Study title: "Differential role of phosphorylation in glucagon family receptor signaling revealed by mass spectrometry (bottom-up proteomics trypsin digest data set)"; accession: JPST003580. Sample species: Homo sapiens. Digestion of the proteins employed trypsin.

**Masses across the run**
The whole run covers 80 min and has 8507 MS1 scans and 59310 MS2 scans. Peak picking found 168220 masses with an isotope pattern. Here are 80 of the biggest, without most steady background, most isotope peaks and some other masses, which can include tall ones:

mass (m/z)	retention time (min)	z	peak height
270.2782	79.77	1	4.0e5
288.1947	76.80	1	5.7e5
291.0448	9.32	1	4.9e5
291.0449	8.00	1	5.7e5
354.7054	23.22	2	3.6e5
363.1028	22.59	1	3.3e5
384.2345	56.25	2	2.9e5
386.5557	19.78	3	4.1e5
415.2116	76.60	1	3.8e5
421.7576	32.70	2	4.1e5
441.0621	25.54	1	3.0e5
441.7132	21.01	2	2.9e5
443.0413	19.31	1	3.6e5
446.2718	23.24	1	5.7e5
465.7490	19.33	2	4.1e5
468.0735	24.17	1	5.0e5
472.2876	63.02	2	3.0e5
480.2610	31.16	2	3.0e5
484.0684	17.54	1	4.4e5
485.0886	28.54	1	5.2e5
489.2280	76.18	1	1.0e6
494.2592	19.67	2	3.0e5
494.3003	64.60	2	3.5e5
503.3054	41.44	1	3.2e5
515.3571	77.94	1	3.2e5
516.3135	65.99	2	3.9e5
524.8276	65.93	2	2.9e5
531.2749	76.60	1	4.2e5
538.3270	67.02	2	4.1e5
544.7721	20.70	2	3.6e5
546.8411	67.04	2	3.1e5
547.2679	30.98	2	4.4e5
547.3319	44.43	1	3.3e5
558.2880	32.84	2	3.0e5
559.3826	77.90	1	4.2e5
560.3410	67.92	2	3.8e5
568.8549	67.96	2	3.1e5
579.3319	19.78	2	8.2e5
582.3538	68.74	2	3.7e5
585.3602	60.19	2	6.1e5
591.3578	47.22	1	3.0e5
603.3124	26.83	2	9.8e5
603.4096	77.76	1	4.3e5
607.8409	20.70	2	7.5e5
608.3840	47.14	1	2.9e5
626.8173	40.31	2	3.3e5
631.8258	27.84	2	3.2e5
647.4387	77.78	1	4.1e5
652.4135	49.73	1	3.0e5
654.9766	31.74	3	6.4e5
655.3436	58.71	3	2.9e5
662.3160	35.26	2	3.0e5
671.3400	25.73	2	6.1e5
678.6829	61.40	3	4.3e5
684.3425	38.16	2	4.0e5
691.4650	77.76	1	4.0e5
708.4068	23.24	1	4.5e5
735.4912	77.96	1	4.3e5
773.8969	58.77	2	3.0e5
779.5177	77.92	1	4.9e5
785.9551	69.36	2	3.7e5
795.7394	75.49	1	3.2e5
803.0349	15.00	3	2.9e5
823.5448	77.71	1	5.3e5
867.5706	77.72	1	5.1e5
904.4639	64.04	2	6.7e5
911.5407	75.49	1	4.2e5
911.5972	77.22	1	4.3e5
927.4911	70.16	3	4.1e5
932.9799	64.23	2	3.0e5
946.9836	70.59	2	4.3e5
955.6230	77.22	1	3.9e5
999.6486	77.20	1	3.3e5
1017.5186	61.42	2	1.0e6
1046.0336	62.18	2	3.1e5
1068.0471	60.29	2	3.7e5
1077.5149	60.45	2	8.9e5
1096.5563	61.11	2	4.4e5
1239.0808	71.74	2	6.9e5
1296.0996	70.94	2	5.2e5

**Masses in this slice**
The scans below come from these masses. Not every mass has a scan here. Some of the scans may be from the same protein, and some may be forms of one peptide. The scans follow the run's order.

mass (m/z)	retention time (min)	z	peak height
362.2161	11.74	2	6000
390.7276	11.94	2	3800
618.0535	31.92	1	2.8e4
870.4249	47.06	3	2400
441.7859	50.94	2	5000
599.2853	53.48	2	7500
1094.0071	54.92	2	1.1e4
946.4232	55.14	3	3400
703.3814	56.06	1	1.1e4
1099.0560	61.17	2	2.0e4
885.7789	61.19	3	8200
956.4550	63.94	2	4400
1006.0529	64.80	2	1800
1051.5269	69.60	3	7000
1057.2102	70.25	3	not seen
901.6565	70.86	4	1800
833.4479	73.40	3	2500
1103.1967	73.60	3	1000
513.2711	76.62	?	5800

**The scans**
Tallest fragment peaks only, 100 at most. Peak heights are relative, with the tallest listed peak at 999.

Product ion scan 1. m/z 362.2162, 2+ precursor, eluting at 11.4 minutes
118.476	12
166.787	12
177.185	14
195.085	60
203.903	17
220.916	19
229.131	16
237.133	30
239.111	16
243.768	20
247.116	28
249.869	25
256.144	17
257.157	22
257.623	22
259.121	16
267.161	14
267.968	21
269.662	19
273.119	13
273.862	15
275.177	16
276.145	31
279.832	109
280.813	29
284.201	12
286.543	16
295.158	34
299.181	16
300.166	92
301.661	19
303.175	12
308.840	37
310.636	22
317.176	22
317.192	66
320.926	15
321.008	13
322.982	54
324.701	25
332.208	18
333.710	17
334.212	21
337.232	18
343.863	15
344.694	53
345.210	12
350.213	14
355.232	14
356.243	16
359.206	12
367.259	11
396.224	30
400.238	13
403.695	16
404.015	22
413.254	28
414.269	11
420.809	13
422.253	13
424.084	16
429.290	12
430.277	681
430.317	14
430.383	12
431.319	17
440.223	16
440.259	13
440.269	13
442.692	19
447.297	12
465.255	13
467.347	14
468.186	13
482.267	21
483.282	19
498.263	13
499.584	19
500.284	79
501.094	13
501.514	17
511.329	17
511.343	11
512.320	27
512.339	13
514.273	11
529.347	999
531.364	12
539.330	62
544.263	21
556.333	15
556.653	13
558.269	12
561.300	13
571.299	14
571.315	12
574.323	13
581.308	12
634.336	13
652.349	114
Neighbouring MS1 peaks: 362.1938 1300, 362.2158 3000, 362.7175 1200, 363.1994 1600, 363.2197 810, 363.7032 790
What each peak is: 317.192 [y3 +AAR]; 430.277 [y4 +I]; 529.347 [y5 +V]; 333.710 [y6^2+ +H]; 195.085 [b2 +GH]; 229.131 [y2-NH3]; 299.181 [y3-H2O]; 300.166 [y3-NH3]; 413.254 [y4-NH3]; 512.320 [y5-NH3]; 276.145 [b3-H2O]; 237.133 [HV internal]; 355.232 [VIAA internal]
Ranking:
1. GHVIAAR [very likely]

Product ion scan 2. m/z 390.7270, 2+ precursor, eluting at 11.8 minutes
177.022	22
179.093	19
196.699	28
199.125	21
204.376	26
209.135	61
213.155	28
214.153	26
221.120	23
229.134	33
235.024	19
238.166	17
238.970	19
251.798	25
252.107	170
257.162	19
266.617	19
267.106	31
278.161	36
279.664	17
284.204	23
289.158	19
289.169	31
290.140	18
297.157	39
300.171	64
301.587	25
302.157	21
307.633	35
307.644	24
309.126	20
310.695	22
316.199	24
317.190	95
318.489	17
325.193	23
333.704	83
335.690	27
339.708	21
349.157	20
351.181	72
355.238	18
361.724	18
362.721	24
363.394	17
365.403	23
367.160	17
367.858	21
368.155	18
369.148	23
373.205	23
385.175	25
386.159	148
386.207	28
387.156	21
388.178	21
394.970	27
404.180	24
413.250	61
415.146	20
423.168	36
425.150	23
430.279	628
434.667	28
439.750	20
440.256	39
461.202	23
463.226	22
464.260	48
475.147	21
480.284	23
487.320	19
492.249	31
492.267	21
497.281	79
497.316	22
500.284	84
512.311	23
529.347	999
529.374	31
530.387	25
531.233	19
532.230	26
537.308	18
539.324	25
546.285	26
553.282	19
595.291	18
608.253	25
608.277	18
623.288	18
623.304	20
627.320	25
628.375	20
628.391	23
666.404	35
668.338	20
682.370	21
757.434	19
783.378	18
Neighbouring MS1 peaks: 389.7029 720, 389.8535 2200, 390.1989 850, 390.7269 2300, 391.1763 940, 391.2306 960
Compared with scan 1, this peptide measures about 57.02 Da heavier. The peaks in common include that scan's y3, y4, y5 and y6^2+. Moved by the same mass: scan 1's b2 to 252.107.
What each peak is: 317.190 [y3 +AAR]; 430.279 [y4 +I]; 529.347 [y5 +V]; 666.404 [y6 +H]; 333.704 [y6^2+]; 252.107 [b2 +(cam)-GH]; 351.181 [b3 +V]; 464.260 [b4 +I]; 229.134 [y2-NH3]; 300.171 [y3-NH3]; 413.250 [y4-NH3]; 512.311 [y5-NH3]; 325.193 [y6-NH3^2+]
Ranking:
1. (cam)-GHVIAAR [likely]

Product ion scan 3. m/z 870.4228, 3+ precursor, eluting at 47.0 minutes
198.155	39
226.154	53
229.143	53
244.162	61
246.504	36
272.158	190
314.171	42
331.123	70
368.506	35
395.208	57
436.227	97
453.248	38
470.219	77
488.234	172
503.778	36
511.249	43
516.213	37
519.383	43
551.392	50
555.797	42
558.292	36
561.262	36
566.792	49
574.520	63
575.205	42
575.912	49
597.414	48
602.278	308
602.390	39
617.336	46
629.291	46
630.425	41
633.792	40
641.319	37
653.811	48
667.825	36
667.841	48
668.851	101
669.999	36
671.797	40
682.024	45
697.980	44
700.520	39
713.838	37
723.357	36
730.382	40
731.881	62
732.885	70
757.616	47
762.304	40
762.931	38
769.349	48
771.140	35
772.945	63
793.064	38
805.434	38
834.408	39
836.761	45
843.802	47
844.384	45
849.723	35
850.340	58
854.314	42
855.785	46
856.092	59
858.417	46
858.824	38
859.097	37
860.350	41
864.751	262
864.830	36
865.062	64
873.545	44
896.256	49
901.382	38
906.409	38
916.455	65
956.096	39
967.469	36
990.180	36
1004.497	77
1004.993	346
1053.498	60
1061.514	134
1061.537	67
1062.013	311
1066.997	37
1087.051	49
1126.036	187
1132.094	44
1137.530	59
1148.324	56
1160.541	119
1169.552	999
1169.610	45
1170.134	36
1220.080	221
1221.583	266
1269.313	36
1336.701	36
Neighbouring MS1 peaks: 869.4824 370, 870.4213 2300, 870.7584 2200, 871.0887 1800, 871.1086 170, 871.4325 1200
What each peak is: 436.227 [y3 +NFR]; 453.248 [y7^2+]; 503.778 [y8^2+ +T]; 667.841 [y12^2+]; 731.881 [y13^2+ +K]; 805.434 [y14^2+ +F]; 1004.497 [y18^2+]; 1061.514 [y19^2+ +N]; 1126.036 [y20^2+ +E]; 1169.552 [y21^2+ +S]; 1220.080 [y22^2+ +T]; 272.158 [b2 +(cam)-IT]; 488.234 [b4 +SE]; 602.278 [b5 +N]; 566.792 [y10-H2O^2+]; 1160.541 [y21-H2O^2+]; 470.219 [b4-H2O]; 629.291 [b11-H2O^2+]; 844.384 [b16-NH3^2+]; 244.162 [a2]; 864.751 [prec-NH3^3+]; 226.154 [KP internal]; 331.123 [SEN internal]; 1062.013 [y19^2+ 13C]
Ranking:
1. (cam)-ITSENPDEGFKPSSGTVQELNFR [likely]

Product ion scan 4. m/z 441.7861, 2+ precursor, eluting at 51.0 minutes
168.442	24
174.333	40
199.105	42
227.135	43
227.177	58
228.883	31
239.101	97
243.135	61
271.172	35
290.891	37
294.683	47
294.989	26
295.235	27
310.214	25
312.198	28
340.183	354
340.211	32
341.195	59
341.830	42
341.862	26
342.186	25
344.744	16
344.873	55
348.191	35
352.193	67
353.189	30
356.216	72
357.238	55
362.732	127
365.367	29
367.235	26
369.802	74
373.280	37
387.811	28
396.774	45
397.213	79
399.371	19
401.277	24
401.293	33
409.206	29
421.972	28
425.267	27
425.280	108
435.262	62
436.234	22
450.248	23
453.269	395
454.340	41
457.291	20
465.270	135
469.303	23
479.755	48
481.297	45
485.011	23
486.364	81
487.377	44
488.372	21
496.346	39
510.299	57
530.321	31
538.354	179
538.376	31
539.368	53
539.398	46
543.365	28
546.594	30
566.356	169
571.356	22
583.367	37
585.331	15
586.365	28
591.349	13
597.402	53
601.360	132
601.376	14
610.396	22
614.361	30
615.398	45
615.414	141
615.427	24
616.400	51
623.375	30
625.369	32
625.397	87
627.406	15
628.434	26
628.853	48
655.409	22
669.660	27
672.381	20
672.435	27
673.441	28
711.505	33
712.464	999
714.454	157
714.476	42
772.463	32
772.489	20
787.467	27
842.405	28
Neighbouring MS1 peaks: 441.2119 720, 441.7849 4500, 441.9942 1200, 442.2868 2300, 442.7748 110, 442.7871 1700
What each peak is: 373.280 [y3 +LLK]; 486.364 [y4 +L]; 615.414 [y5 +E]; 712.464 [y6 +P]; 397.213 [b3 +(cam)-LPE]; 510.299 [b4 +L]; 623.375 [b5 +L]; 597.402 [y5-H2O]; 453.269 [PELL internal]; 469.303 [ELLL internal]; 566.356 [PELLL internal]
Ranking:
1. (cam)-LPELLLK [very likely]

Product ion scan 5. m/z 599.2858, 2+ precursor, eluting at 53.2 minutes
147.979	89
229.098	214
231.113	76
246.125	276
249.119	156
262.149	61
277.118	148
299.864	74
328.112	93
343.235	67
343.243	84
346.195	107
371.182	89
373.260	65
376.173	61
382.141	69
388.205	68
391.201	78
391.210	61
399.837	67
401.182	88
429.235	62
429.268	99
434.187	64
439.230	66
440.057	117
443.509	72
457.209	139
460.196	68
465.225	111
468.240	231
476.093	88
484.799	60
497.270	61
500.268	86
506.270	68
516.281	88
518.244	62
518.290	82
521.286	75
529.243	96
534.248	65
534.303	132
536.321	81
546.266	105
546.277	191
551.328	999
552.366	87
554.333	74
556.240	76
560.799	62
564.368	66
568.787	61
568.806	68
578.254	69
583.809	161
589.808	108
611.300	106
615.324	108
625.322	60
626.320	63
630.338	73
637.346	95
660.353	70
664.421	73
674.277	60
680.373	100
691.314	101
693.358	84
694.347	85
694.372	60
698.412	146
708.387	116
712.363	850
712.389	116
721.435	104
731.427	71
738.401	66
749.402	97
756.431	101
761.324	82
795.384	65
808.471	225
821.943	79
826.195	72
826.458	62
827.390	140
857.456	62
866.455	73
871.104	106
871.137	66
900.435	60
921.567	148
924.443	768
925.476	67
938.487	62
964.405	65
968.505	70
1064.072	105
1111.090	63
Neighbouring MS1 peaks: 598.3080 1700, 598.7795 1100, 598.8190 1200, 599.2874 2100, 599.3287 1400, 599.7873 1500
What each peak is: 468.240 [y4]; 615.324 [y5 +F]; 712.363 [y6 +P]; 827.390 [y7 +D]; 924.443 [y8 +P]; 371.182 [b3 +C(cam)LP]; 964.405 [b8]; 694.347 [y6-H2O]; 246.125 [a2]; 457.209 [PDPF internal]
Ranking:
1. C(cam)LPDPFFSSK [near certain]

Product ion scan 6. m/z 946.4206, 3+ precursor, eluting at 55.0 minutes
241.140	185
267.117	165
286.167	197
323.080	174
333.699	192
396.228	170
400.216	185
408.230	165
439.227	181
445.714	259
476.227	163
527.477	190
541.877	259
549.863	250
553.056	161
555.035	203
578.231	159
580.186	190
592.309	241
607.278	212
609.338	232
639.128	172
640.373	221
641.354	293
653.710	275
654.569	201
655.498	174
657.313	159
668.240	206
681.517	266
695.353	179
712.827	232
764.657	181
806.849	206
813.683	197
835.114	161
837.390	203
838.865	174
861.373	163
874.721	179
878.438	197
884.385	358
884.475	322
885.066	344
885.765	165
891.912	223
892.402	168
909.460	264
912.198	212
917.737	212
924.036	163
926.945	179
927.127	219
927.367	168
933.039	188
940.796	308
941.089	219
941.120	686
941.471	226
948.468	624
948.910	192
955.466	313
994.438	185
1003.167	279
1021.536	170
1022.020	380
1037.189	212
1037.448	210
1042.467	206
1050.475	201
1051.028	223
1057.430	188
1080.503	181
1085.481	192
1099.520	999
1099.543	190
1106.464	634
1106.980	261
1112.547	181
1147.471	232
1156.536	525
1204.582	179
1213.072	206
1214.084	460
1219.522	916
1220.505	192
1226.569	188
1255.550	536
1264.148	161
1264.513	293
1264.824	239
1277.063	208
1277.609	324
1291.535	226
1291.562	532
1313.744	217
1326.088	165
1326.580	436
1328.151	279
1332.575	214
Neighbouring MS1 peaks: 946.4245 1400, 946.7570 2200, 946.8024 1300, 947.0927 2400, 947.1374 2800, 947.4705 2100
What each peak is: none
Ranking: no confident match

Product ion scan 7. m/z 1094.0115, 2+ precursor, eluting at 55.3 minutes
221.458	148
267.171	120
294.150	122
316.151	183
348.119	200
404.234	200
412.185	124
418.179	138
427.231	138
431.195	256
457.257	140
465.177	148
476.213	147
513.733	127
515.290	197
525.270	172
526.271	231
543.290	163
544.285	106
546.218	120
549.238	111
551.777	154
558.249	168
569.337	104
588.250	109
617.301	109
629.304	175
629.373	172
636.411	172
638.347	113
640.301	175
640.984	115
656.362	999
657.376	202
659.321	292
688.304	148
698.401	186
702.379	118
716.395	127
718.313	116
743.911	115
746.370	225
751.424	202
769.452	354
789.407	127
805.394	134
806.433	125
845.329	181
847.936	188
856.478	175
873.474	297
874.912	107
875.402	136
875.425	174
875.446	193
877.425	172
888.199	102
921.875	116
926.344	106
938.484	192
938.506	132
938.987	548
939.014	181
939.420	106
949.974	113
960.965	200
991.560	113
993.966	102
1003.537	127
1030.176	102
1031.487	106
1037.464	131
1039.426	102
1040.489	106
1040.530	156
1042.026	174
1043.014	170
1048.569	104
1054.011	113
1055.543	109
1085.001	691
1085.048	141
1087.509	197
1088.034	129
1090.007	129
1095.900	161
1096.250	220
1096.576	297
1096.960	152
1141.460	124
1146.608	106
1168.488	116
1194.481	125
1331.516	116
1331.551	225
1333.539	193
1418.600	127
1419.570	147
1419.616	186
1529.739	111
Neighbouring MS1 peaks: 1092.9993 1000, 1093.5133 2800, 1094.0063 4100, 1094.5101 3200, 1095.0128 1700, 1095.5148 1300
What each peak is: 294.150 [y2 +M(ox)K]; 558.249 [y4 +TY]; 1168.488 [y10]; 1331.551 [y11 +Y]; 1418.600 [y12 +S]; 993.966 [y18^2+]; 1037.464 [y19^2+ +S]; 316.151 [b3 +LSD]; 656.362 [b7]; 769.452 [b8 +L]; 856.478 [b9 +S]; 412.185 [b5-H2O]; 525.270 [b6-H2O]; 638.347 [b7-H2O]; 751.424 [b8-H2O]; 1085.001 [prec-H2O^2+]
Ranking:
1. LSDGGLLLSYDGSSYTTYM(ox)K [very likely]

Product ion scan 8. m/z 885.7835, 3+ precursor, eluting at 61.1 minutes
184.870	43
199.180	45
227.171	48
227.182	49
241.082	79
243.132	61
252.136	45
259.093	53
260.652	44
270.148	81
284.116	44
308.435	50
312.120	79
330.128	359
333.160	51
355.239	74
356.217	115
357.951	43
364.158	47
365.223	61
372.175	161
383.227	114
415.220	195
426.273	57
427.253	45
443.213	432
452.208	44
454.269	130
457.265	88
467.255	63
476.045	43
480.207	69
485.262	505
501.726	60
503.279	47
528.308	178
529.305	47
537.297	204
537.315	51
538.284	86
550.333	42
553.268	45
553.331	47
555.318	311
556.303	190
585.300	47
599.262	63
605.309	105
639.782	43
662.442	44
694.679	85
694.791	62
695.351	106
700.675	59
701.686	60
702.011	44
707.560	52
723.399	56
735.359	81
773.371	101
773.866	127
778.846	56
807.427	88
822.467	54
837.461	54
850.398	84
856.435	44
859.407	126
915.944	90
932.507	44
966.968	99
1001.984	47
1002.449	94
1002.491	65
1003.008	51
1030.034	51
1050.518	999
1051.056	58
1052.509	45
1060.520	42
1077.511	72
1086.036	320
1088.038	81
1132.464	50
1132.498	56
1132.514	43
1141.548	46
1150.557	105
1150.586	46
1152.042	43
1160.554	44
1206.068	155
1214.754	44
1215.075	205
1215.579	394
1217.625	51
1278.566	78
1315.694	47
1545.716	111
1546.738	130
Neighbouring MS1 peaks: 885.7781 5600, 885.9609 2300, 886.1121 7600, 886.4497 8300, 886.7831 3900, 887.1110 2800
What each peak is: 605.309 [y5]; 1002.449 [y8 +HME]; 501.726 [y8^2+]; 1278.566 [y10 +FE]; 639.782 [y10^2+]; 1545.716 [y13 +PAV]; 773.371 [y13^2+]; 859.407 [y15^2+ +AT]; 915.944 [y16^2+ +I]; 1001.984 [y18^2+ +AT]; 1050.518 [y19^2+ +P]; 1086.036 [y20^2+ +A]; 1150.557 [y21^2+ +E]; 1215.075 [y22^2+ +E]; 356.217 [b3 +IIE]; 485.262 [b4 +E]; 556.303 [b5 +A]; 850.398 [y15-H2O^2+]; 1077.511 [y20-NH3^2+]; 1141.548 [y21-H2O^2+]; 1206.068 [y22-H2O^2+]; 467.255 [b4-H2O]; 538.284 [b5-H2O]; 807.427 [b8-H2O]; 199.180 [a2]; 457.265 [a4]; 312.120 [EEA-H2O internal]; 330.128 [EEA internal]; 372.175 [IEE internal]; 383.227 [PATI internal]; 443.213 [IEEA internal]; 454.269 [PATIA internal]; 555.318 [PATIAT internal]; 773.866 [y13^2+ 13C]; 1002.491 [y18^2+ 13C]; 1215.579 [y22^2+ 13C]
Ranking:
1. IIEEAPATIATPAVFEHMEQC(cam)AVK [very likely]

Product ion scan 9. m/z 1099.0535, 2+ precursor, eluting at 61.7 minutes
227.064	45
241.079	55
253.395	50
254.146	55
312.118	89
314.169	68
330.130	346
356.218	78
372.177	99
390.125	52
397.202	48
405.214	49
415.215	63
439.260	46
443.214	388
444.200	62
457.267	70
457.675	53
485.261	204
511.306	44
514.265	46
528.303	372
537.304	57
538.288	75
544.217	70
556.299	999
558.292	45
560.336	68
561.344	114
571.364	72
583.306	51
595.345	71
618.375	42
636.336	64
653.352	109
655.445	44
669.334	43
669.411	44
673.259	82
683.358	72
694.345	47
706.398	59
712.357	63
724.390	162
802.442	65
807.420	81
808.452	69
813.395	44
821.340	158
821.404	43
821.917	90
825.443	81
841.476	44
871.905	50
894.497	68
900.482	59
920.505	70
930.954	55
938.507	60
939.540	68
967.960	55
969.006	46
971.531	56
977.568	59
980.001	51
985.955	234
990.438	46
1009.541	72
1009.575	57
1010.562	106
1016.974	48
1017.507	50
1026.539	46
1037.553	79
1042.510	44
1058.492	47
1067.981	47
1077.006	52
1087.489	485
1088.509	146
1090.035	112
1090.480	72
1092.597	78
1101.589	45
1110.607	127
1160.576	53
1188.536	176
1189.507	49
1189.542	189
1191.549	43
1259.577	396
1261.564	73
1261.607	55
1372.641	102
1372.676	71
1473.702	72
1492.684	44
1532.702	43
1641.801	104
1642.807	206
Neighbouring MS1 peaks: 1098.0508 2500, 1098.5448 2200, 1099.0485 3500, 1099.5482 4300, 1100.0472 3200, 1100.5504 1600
Compared with scan 8, this peptide measures about 458.24 Da lighter. The peaks in common include that scan's b3, b4 and b5. Moved by the same mass, divided by the ion's charge: that scan's y8 to 544.217 (y4 here), y13 to 1087.489 (y9 here), y19^2+ to 821.404 (y15^2+ here), y22^2+ to 985.955 (y18^2+ here).
What each peak is: 544.217 [y4]; 673.259 [y5 +E]; 990.438 [y8 +AVF]; 1087.489 [y9 +P]; 1188.536 [y10 +T]; 1259.577 [y11 +A]; 1372.641 [y12 +I]; 1473.702 [y13 +T]; 1641.801 [y15 +PA]; 821.404 [y15^2+]; 985.955 [y18^2+ +EEA]; 1042.510 [y19^2+ +I]; 356.218 [b3 +IIE]; 485.261 [b4 +E]; 556.299 [b5 +A]; 653.352 [b6 +P]; 724.390 [b7 +A]; 825.443 [b8 +T]; 938.507 [b9 +I]; 1009.541 [b10 +A]; 1110.607 [b11 +T]; 538.288 [b5-H2O]; 807.420 [b8-H2O]; 920.505 [b9-H2O]; 1092.597 [b11-H2O]; 457.267 [a4]; 528.303 [a5]; 1090.035 [prec-H2O^2+]; 312.118 [EEA-H2O internal]; 330.130 [EEA internal]; 372.177 [IEE internal]; 443.214 [IEEA internal]; 1189.542 [y10 13C]
Ranking:
1. IIEEAPATIATPAVFEHMEQ [near certain]

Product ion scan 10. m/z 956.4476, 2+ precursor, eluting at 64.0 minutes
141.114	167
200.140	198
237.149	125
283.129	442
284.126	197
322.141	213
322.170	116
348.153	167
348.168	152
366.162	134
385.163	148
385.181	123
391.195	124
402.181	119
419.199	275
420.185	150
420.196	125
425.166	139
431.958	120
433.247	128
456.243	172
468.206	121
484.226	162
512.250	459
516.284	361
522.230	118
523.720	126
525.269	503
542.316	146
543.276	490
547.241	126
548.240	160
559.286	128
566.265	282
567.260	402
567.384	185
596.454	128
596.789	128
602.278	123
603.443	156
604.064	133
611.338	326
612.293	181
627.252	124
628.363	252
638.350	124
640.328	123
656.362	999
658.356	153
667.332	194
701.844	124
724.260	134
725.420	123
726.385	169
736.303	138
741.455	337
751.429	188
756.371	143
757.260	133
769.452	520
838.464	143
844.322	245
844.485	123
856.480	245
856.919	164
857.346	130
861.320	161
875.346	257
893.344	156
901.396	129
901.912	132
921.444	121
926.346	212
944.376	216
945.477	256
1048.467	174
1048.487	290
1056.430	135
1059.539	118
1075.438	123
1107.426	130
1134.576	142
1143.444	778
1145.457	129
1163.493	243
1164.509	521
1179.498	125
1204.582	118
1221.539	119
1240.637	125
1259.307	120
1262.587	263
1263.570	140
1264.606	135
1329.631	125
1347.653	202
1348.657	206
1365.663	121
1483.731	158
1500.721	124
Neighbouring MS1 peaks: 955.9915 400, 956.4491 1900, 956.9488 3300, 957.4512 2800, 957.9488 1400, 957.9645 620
Compared with scan 7, the neutral mass is about 275.13 Da lighter. Shared peaks include scan 7's b7, b8 and b9. Shifted by that mass: scan 7's y4 to 283.129 (y2 here), y10 to 893.344 (y8 here), y11 to 1056.430 (y9 here).
What each peak is: 283.129 [y2 +TY]; 547.241 [y4 +YT]; 893.344 [y8]; 1056.430 [y9 +Y]; 1143.444 [y10 +S]; 543.276 [b6]; 656.362 [b7 +L]; 769.452 [b8 +L]; 856.480 [b9 +S]; 1134.576 [b11 +YD]; 1365.663 [b14 +GSS]; 366.162 [y3-H2O]; 875.346 [y8-H2O]; 525.269 [b6-H2O]; 638.350 [b7-H2O]; 751.429 [b8-H2O]; 838.464 [b9-H2O]; 1347.653 [b14-H2O]; 741.455 [a8]; 1348.657 [b14-H2O 13C]
Ranking:
1. LSDGGLLLSYDGSSYTTY [very likely]

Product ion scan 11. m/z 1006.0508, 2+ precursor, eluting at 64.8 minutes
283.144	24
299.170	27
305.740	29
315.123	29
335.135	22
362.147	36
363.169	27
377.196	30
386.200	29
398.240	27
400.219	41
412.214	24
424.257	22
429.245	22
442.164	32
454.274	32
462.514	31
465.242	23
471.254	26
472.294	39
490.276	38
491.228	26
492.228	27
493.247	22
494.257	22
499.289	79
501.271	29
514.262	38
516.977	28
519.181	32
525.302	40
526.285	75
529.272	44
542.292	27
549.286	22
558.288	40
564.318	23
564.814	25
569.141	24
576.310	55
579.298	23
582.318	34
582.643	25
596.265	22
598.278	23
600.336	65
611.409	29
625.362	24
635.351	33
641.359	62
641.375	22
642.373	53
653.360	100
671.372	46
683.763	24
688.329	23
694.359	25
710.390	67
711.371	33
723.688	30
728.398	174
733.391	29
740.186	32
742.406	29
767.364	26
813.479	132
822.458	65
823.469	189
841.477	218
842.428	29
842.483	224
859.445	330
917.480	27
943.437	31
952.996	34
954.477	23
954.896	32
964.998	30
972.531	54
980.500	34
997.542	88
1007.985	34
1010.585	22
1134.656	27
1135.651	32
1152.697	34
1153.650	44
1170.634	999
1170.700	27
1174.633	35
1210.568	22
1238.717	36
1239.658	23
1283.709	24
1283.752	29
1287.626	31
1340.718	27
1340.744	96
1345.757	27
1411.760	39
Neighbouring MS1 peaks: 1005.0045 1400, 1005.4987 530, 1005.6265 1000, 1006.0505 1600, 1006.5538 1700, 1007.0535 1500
What each peak is: 576.310 [y6]; 859.445 [y8 +PW]; 972.531 [y9 +L]; 1170.634 [y11 +PT]; 1283.709 [y12 +I]; 1340.744 [y13 +G]; 1411.760 [y14 +A]; 499.289 [b5]; 600.336 [b6 +T]; 671.372 [b7 +A]; 728.398 [b8 +G]; 841.477 [b9 +I]; 842.428 [y8-NH3]; 582.318 [b6-H2O]; 653.360 [b7-H2O]; 710.390 [b8-H2O]; 711.371 [b8-NH3]; 823.469 [b9-H2O]; 1134.656 [b12-H2O]; 1135.651 [b12-NH3]; 813.479 [a9]; 997.542 [prec-NH3^2+]; 299.170 [VAQ internal]; 400.219 [VAQT internal]; 842.483 [b9 13C]
Ranking:
1. SIVAQTAGIPTLPWSGSGLR [very likely]

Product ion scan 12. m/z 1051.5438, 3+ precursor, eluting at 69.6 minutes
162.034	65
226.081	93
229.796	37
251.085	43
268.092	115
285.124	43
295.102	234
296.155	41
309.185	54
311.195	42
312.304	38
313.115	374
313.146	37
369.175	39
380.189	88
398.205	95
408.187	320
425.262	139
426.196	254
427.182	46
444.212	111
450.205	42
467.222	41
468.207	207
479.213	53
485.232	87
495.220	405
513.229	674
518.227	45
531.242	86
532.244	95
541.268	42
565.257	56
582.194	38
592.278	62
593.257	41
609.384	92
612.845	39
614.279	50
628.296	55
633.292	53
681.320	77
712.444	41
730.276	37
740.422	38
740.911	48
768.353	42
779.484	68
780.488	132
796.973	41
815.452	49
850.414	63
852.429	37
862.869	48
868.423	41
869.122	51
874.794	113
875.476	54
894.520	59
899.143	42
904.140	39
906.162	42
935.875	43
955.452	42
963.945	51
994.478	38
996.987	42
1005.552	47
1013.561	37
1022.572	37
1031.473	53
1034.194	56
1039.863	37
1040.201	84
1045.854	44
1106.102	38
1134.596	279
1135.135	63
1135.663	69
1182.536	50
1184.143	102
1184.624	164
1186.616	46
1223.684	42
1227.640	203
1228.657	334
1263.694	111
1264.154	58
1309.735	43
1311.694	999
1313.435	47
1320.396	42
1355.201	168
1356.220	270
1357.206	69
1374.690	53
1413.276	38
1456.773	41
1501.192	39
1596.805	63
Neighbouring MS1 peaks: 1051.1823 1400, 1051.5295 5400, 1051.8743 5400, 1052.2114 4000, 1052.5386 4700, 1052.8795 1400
What each peak is: 425.262 [y3 +HIR]; 609.384 [y5 +AL]; 779.484 [y7 +GL]; 894.520 [y8 +D]; 1022.572 [y9 +Q]; 1135.663 [y10 +L]; 1309.735 [y12 +SS]; 740.422 [y14^2+ +GI]; 796.973 [y15^2+ +L]; 1106.102 [y21^2+]; 1134.596 [y22^2+ +G]; 1184.143 [y23^2+ +V]; 1227.640 [y24^2+ +S]; 1311.694 [y26^2+ +PA]; 1355.201 [y27^2+ +S]; 444.212 [b4]; 531.242 [b5 +S]; 628.296 [b6 +P]; 1005.552 [y9-NH3]; 226.081 [b2-H2O]; 313.115 [b3-H2O]; 426.196 [b4-H2O]; 513.229 [b5-H2O]; 681.320 [b7-H2O]; 768.353 [b8-H2O]; 1045.854 [prec-NH3^3+]
Ranking:
1. (cam)-EGSLSPASVGSDTLSDLGISSLQDGLALHIR [likely]
2. E(cam)GSLSPASVGSDTLSDLGISSLQDGLALHIR [long shot]
The site of the modification is ambiguous.

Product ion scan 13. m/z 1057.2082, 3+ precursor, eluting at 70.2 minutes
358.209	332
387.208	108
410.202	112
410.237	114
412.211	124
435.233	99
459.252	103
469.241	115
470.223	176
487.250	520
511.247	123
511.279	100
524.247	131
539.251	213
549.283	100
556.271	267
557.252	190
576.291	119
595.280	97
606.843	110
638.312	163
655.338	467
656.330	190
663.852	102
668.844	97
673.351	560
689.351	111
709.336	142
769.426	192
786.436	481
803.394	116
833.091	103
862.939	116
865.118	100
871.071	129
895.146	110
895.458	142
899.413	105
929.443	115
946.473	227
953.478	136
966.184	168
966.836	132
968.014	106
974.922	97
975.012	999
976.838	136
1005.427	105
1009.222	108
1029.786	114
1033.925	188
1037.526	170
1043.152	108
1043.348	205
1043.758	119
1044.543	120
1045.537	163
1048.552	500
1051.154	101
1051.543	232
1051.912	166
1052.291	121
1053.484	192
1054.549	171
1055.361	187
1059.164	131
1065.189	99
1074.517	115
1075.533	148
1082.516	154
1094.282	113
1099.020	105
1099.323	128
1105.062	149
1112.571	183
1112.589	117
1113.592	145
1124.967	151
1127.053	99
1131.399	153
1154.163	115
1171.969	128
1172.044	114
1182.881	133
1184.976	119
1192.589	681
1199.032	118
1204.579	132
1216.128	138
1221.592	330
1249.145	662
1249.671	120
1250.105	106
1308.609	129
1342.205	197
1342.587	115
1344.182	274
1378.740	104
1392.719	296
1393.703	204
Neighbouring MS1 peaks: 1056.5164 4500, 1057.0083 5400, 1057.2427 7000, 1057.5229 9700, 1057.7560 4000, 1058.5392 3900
What each peak is: 435.233 [y8^2+]; 549.283 [y10^2+ +LD]; 975.012 [y18^2+]; 1048.552 [y19^2+ +F]; 1112.571 [y20^2+ +Q]; 1192.589 [y21^2+ +C(cam)]; 1249.145 [y22^2+ +L]; 1342.205 [y24^2+ +SV]; 1392.719 [y25^2+ +T]; 487.250 [b5]; 673.351 [b7 +SV]; 786.436 [b8 +L]; 946.473 [b9 +C(cam)]; 1074.517 [b10 +Q]; 1221.592 [b11 +F]; 469.241 [b5-H2O]; 470.223 [b5-NH3]; 556.271 [b6-H2O]; 557.252 [b6-NH3]; 655.338 [b7-H2O]; 656.330 [b7-NH3]; 929.443 [b9-NH3]; 1204.579 [b11-NH3]; 459.252 [a5]; 1051.543 [prec-NH3^3+]
Ranking:
1. ASNITSVLC(cam)QFPSQQIANILDSHAATLNR [very likely]

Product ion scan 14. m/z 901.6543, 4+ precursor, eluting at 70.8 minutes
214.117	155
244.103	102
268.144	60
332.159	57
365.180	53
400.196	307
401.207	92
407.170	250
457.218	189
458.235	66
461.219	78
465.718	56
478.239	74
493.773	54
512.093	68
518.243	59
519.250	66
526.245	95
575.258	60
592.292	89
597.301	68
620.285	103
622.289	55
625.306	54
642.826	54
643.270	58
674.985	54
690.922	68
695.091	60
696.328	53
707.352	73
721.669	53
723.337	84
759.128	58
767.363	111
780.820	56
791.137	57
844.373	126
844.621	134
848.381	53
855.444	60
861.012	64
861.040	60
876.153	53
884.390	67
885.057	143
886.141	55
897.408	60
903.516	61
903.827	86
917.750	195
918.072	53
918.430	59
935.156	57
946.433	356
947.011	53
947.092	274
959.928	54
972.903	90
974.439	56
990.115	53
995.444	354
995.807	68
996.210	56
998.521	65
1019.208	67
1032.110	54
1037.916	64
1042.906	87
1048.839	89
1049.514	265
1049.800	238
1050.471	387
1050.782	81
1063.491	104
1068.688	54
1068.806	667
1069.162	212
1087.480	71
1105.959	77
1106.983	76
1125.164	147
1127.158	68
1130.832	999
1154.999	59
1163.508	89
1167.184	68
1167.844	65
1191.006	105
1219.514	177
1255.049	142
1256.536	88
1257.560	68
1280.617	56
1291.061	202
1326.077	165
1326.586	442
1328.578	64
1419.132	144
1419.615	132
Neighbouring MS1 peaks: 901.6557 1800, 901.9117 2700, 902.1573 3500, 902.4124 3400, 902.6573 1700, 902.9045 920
What each peak is: 972.903 [y16^2+]; 1105.959 [y18^2+ +HE]; 1191.006 [y20^2+ +GL]; 1219.514 [y21^2+ +G]; 1255.049 [y22^2+ +A]; 1326.077 [y24^2+ +AA]; 884.390 [y24^3+]; 1419.132 [y26^2+ +SV]; 946.433 [y26^3+]; 995.444 [y27^3+ +F]; 1049.800 [y28^3+ +Y]; 1068.806 [y29^3+ +G]; 1130.832 [y30^3+ +W]; 848.381 [y30^4+]; 214.117 [b2 +NV]; 400.196 [b3 +W]; 457.218 [b4 +G]; 620.285 [b5 +Y]; 767.363 [b6 +F]; 1280.617 [b13]; 1419.615 [b26-H2O^2+]; 592.292 [a5]; 897.408 [prec-NH3^4+]; 407.170 [WGY internal]; 1326.586 [y24^2+ 13C]
Ranking:
1. NVWGYFSVAAAGGLHEFADSQFGHC(cam)FSWGENR [very likely]

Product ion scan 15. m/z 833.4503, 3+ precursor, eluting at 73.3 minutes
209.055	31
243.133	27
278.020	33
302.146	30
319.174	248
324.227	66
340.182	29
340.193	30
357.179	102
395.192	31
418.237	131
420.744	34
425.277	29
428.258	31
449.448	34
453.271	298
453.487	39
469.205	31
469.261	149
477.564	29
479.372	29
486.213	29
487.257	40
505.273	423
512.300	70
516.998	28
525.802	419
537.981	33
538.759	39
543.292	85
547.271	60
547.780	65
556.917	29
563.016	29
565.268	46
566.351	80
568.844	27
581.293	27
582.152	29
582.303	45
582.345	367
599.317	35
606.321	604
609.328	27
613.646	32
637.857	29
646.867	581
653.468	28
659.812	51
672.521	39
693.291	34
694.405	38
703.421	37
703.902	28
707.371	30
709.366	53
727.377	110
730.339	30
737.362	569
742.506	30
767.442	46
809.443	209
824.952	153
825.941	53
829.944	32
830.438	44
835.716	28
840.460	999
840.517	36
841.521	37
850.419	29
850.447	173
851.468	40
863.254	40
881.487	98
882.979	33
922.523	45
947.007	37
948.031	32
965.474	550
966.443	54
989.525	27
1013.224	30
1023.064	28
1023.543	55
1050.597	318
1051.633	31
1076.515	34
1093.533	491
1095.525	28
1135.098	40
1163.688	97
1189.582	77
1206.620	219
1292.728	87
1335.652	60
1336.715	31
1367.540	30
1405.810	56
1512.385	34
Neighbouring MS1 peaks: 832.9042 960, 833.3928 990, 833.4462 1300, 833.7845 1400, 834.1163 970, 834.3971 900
What each peak is: 319.174 [y3 +SGR]; 418.237 [y4 +V]; 505.273 [y5 +S]; 606.321 [y6 +T]; 737.362 [y7 +M]; 850.447 [y8 +I]; 965.474 [y9 +D]; 1093.533 [y10 +Q]; 547.271 [y10^2+]; 1206.620 [y11 +L]; 1335.652 [y12 +E]; 829.944 [y15^2+ +PLL]; 428.258 [b3 +(cam)-TLR]; 543.292 [b4 +D]; 727.377 [b6 +PS]; 840.460 [b7 +L]; 469.261 [b8^2+ +P]; 1050.597 [b9 +L]; 525.802 [b9^2+]; 1163.688 [b10 +L]; 582.345 [b10^2+]; 1292.728 [b11 +E]; 646.867 [b11^2+]; 1405.810 [b12 +L]; 767.442 [b13^2+ +Q]; 824.952 [b14^2+ +D]; 881.487 [b15^2+ +I]; 947.007 [b16^2+ +M]; 302.146 [y3-NH3]; 1076.515 [y10-NH3]; 538.759 [y10-NH3^2+]; 1189.582 [y11-NH3]; 709.366 [b6-H2O]; 637.857 [b11-H2O^2+]; 694.405 [b12-H2O^2+]; 243.133 [LE internal]; 324.227 [LPL internal]; 357.179 [LQD internal]; 453.271 [PLLE internal]
Ranking:
1. (cam)-TLRDPSLPLLELQDIMTSVSGR [toss-up]

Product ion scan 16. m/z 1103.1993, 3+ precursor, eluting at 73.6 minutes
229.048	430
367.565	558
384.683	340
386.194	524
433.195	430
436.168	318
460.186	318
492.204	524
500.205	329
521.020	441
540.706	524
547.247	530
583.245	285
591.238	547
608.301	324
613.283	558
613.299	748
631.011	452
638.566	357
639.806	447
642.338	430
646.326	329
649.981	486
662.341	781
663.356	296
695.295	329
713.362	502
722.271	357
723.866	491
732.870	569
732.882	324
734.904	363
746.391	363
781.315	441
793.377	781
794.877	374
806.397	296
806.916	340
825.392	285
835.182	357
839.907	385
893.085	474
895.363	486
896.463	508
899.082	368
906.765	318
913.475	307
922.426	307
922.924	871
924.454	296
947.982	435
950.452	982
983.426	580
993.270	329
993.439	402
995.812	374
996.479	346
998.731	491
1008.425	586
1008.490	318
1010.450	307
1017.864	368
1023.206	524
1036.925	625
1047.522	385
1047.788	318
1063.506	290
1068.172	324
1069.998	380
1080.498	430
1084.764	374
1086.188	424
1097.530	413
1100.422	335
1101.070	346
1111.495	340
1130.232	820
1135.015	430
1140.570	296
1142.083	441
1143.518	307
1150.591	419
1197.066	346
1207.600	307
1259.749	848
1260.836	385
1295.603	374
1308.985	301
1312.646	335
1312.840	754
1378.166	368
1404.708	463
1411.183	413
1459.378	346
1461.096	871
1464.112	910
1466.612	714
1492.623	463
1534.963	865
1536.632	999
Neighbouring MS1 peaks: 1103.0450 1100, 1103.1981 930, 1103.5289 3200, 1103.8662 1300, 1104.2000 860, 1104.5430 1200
What each peak is: 500.205 [y5]; 613.299 [y6 +L]; 732.870 [y14^2+]; 806.397 [y15^2+ +F]; 950.452 [y17^2+ +C(cam)Q]; 1150.591 [y21^2+]; 460.186 [b4]; 781.315 [b7 +YAS]; 895.363 [b8 +N]; 1295.603 [b12]; 723.866 [y14-H2O^2+]; 1047.522 [y19-H2O^2+]; 1097.530 [prec-NH3^3+]
Ranking:
1. EMAQYASNITSVLC(cam)QFPSQQIANILDSHAA [toss-up]

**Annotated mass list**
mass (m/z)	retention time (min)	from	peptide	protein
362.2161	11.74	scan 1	GHVIAAR	ACACA (or a close relative)
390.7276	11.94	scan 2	(cam)-GHVIAAR (uncertain)	ACACA (or a close relative), if the peptide is right
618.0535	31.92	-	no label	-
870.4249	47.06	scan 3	(cam)-ITSENPDEGFKPSSGTVQELNFR (uncertain)	ACACA (or a close relative), if the peptide is right
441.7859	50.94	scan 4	(cam)-LPELLLK	ACACA (or a close relative)
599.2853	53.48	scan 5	C(cam)LPDPFFSSK	ACACA
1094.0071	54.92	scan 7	LSDGGLLLSYDGSSYTTYM(ox)K	ACACA
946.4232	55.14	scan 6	no label	-
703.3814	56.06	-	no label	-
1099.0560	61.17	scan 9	IIEEAPATIATPAVFEHMEQ	ACACA
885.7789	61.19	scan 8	IIEEAPATIATPAVFEHMEQC(cam)AVK	ACACA
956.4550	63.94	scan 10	LSDGGLLLSYDGSSYTTY	ACACA
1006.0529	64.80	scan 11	SIVAQTAGIPTLPWSGSGLR	ACACA
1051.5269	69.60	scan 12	(cam)-EGSLSPASVGSDTLSDLGISSLQDGLALHIR (uncertain)	ACACA, if the peptide is right
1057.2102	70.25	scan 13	ASNITSVLC(cam)QFPSQQIANILDSHAATLNR	ACACA
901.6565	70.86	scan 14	NVWGYFSVAAAGGLHEFADSQFGHC(cam)FSWGENR	ACACA
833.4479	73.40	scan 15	(cam)-TLRDPSLPLLELQDIMTSVSGR (uncertain)	ACACA, if the peptide is right
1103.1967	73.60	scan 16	EMAQYASNITSVLC(cam)QFPSQQIANILDSHAA (uncertain)	ACACA, if the peptide is right
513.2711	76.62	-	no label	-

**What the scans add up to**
- Scans 1, 4, 5, 7, 8, 9, 10, 11, 13 and 14: 10 peptides of Acetyl-CoA carboxylase 1 (ACACA, Q13085). These scans cover residues 218-224, 247-266, 387-410, 503-509, 536-567, 709-728, 868-877 and 926-954 of its 2346 residues. 2 of the peptides could also come from a close relative. Scans 2, 3, 12, 15 and 16 may belong here too.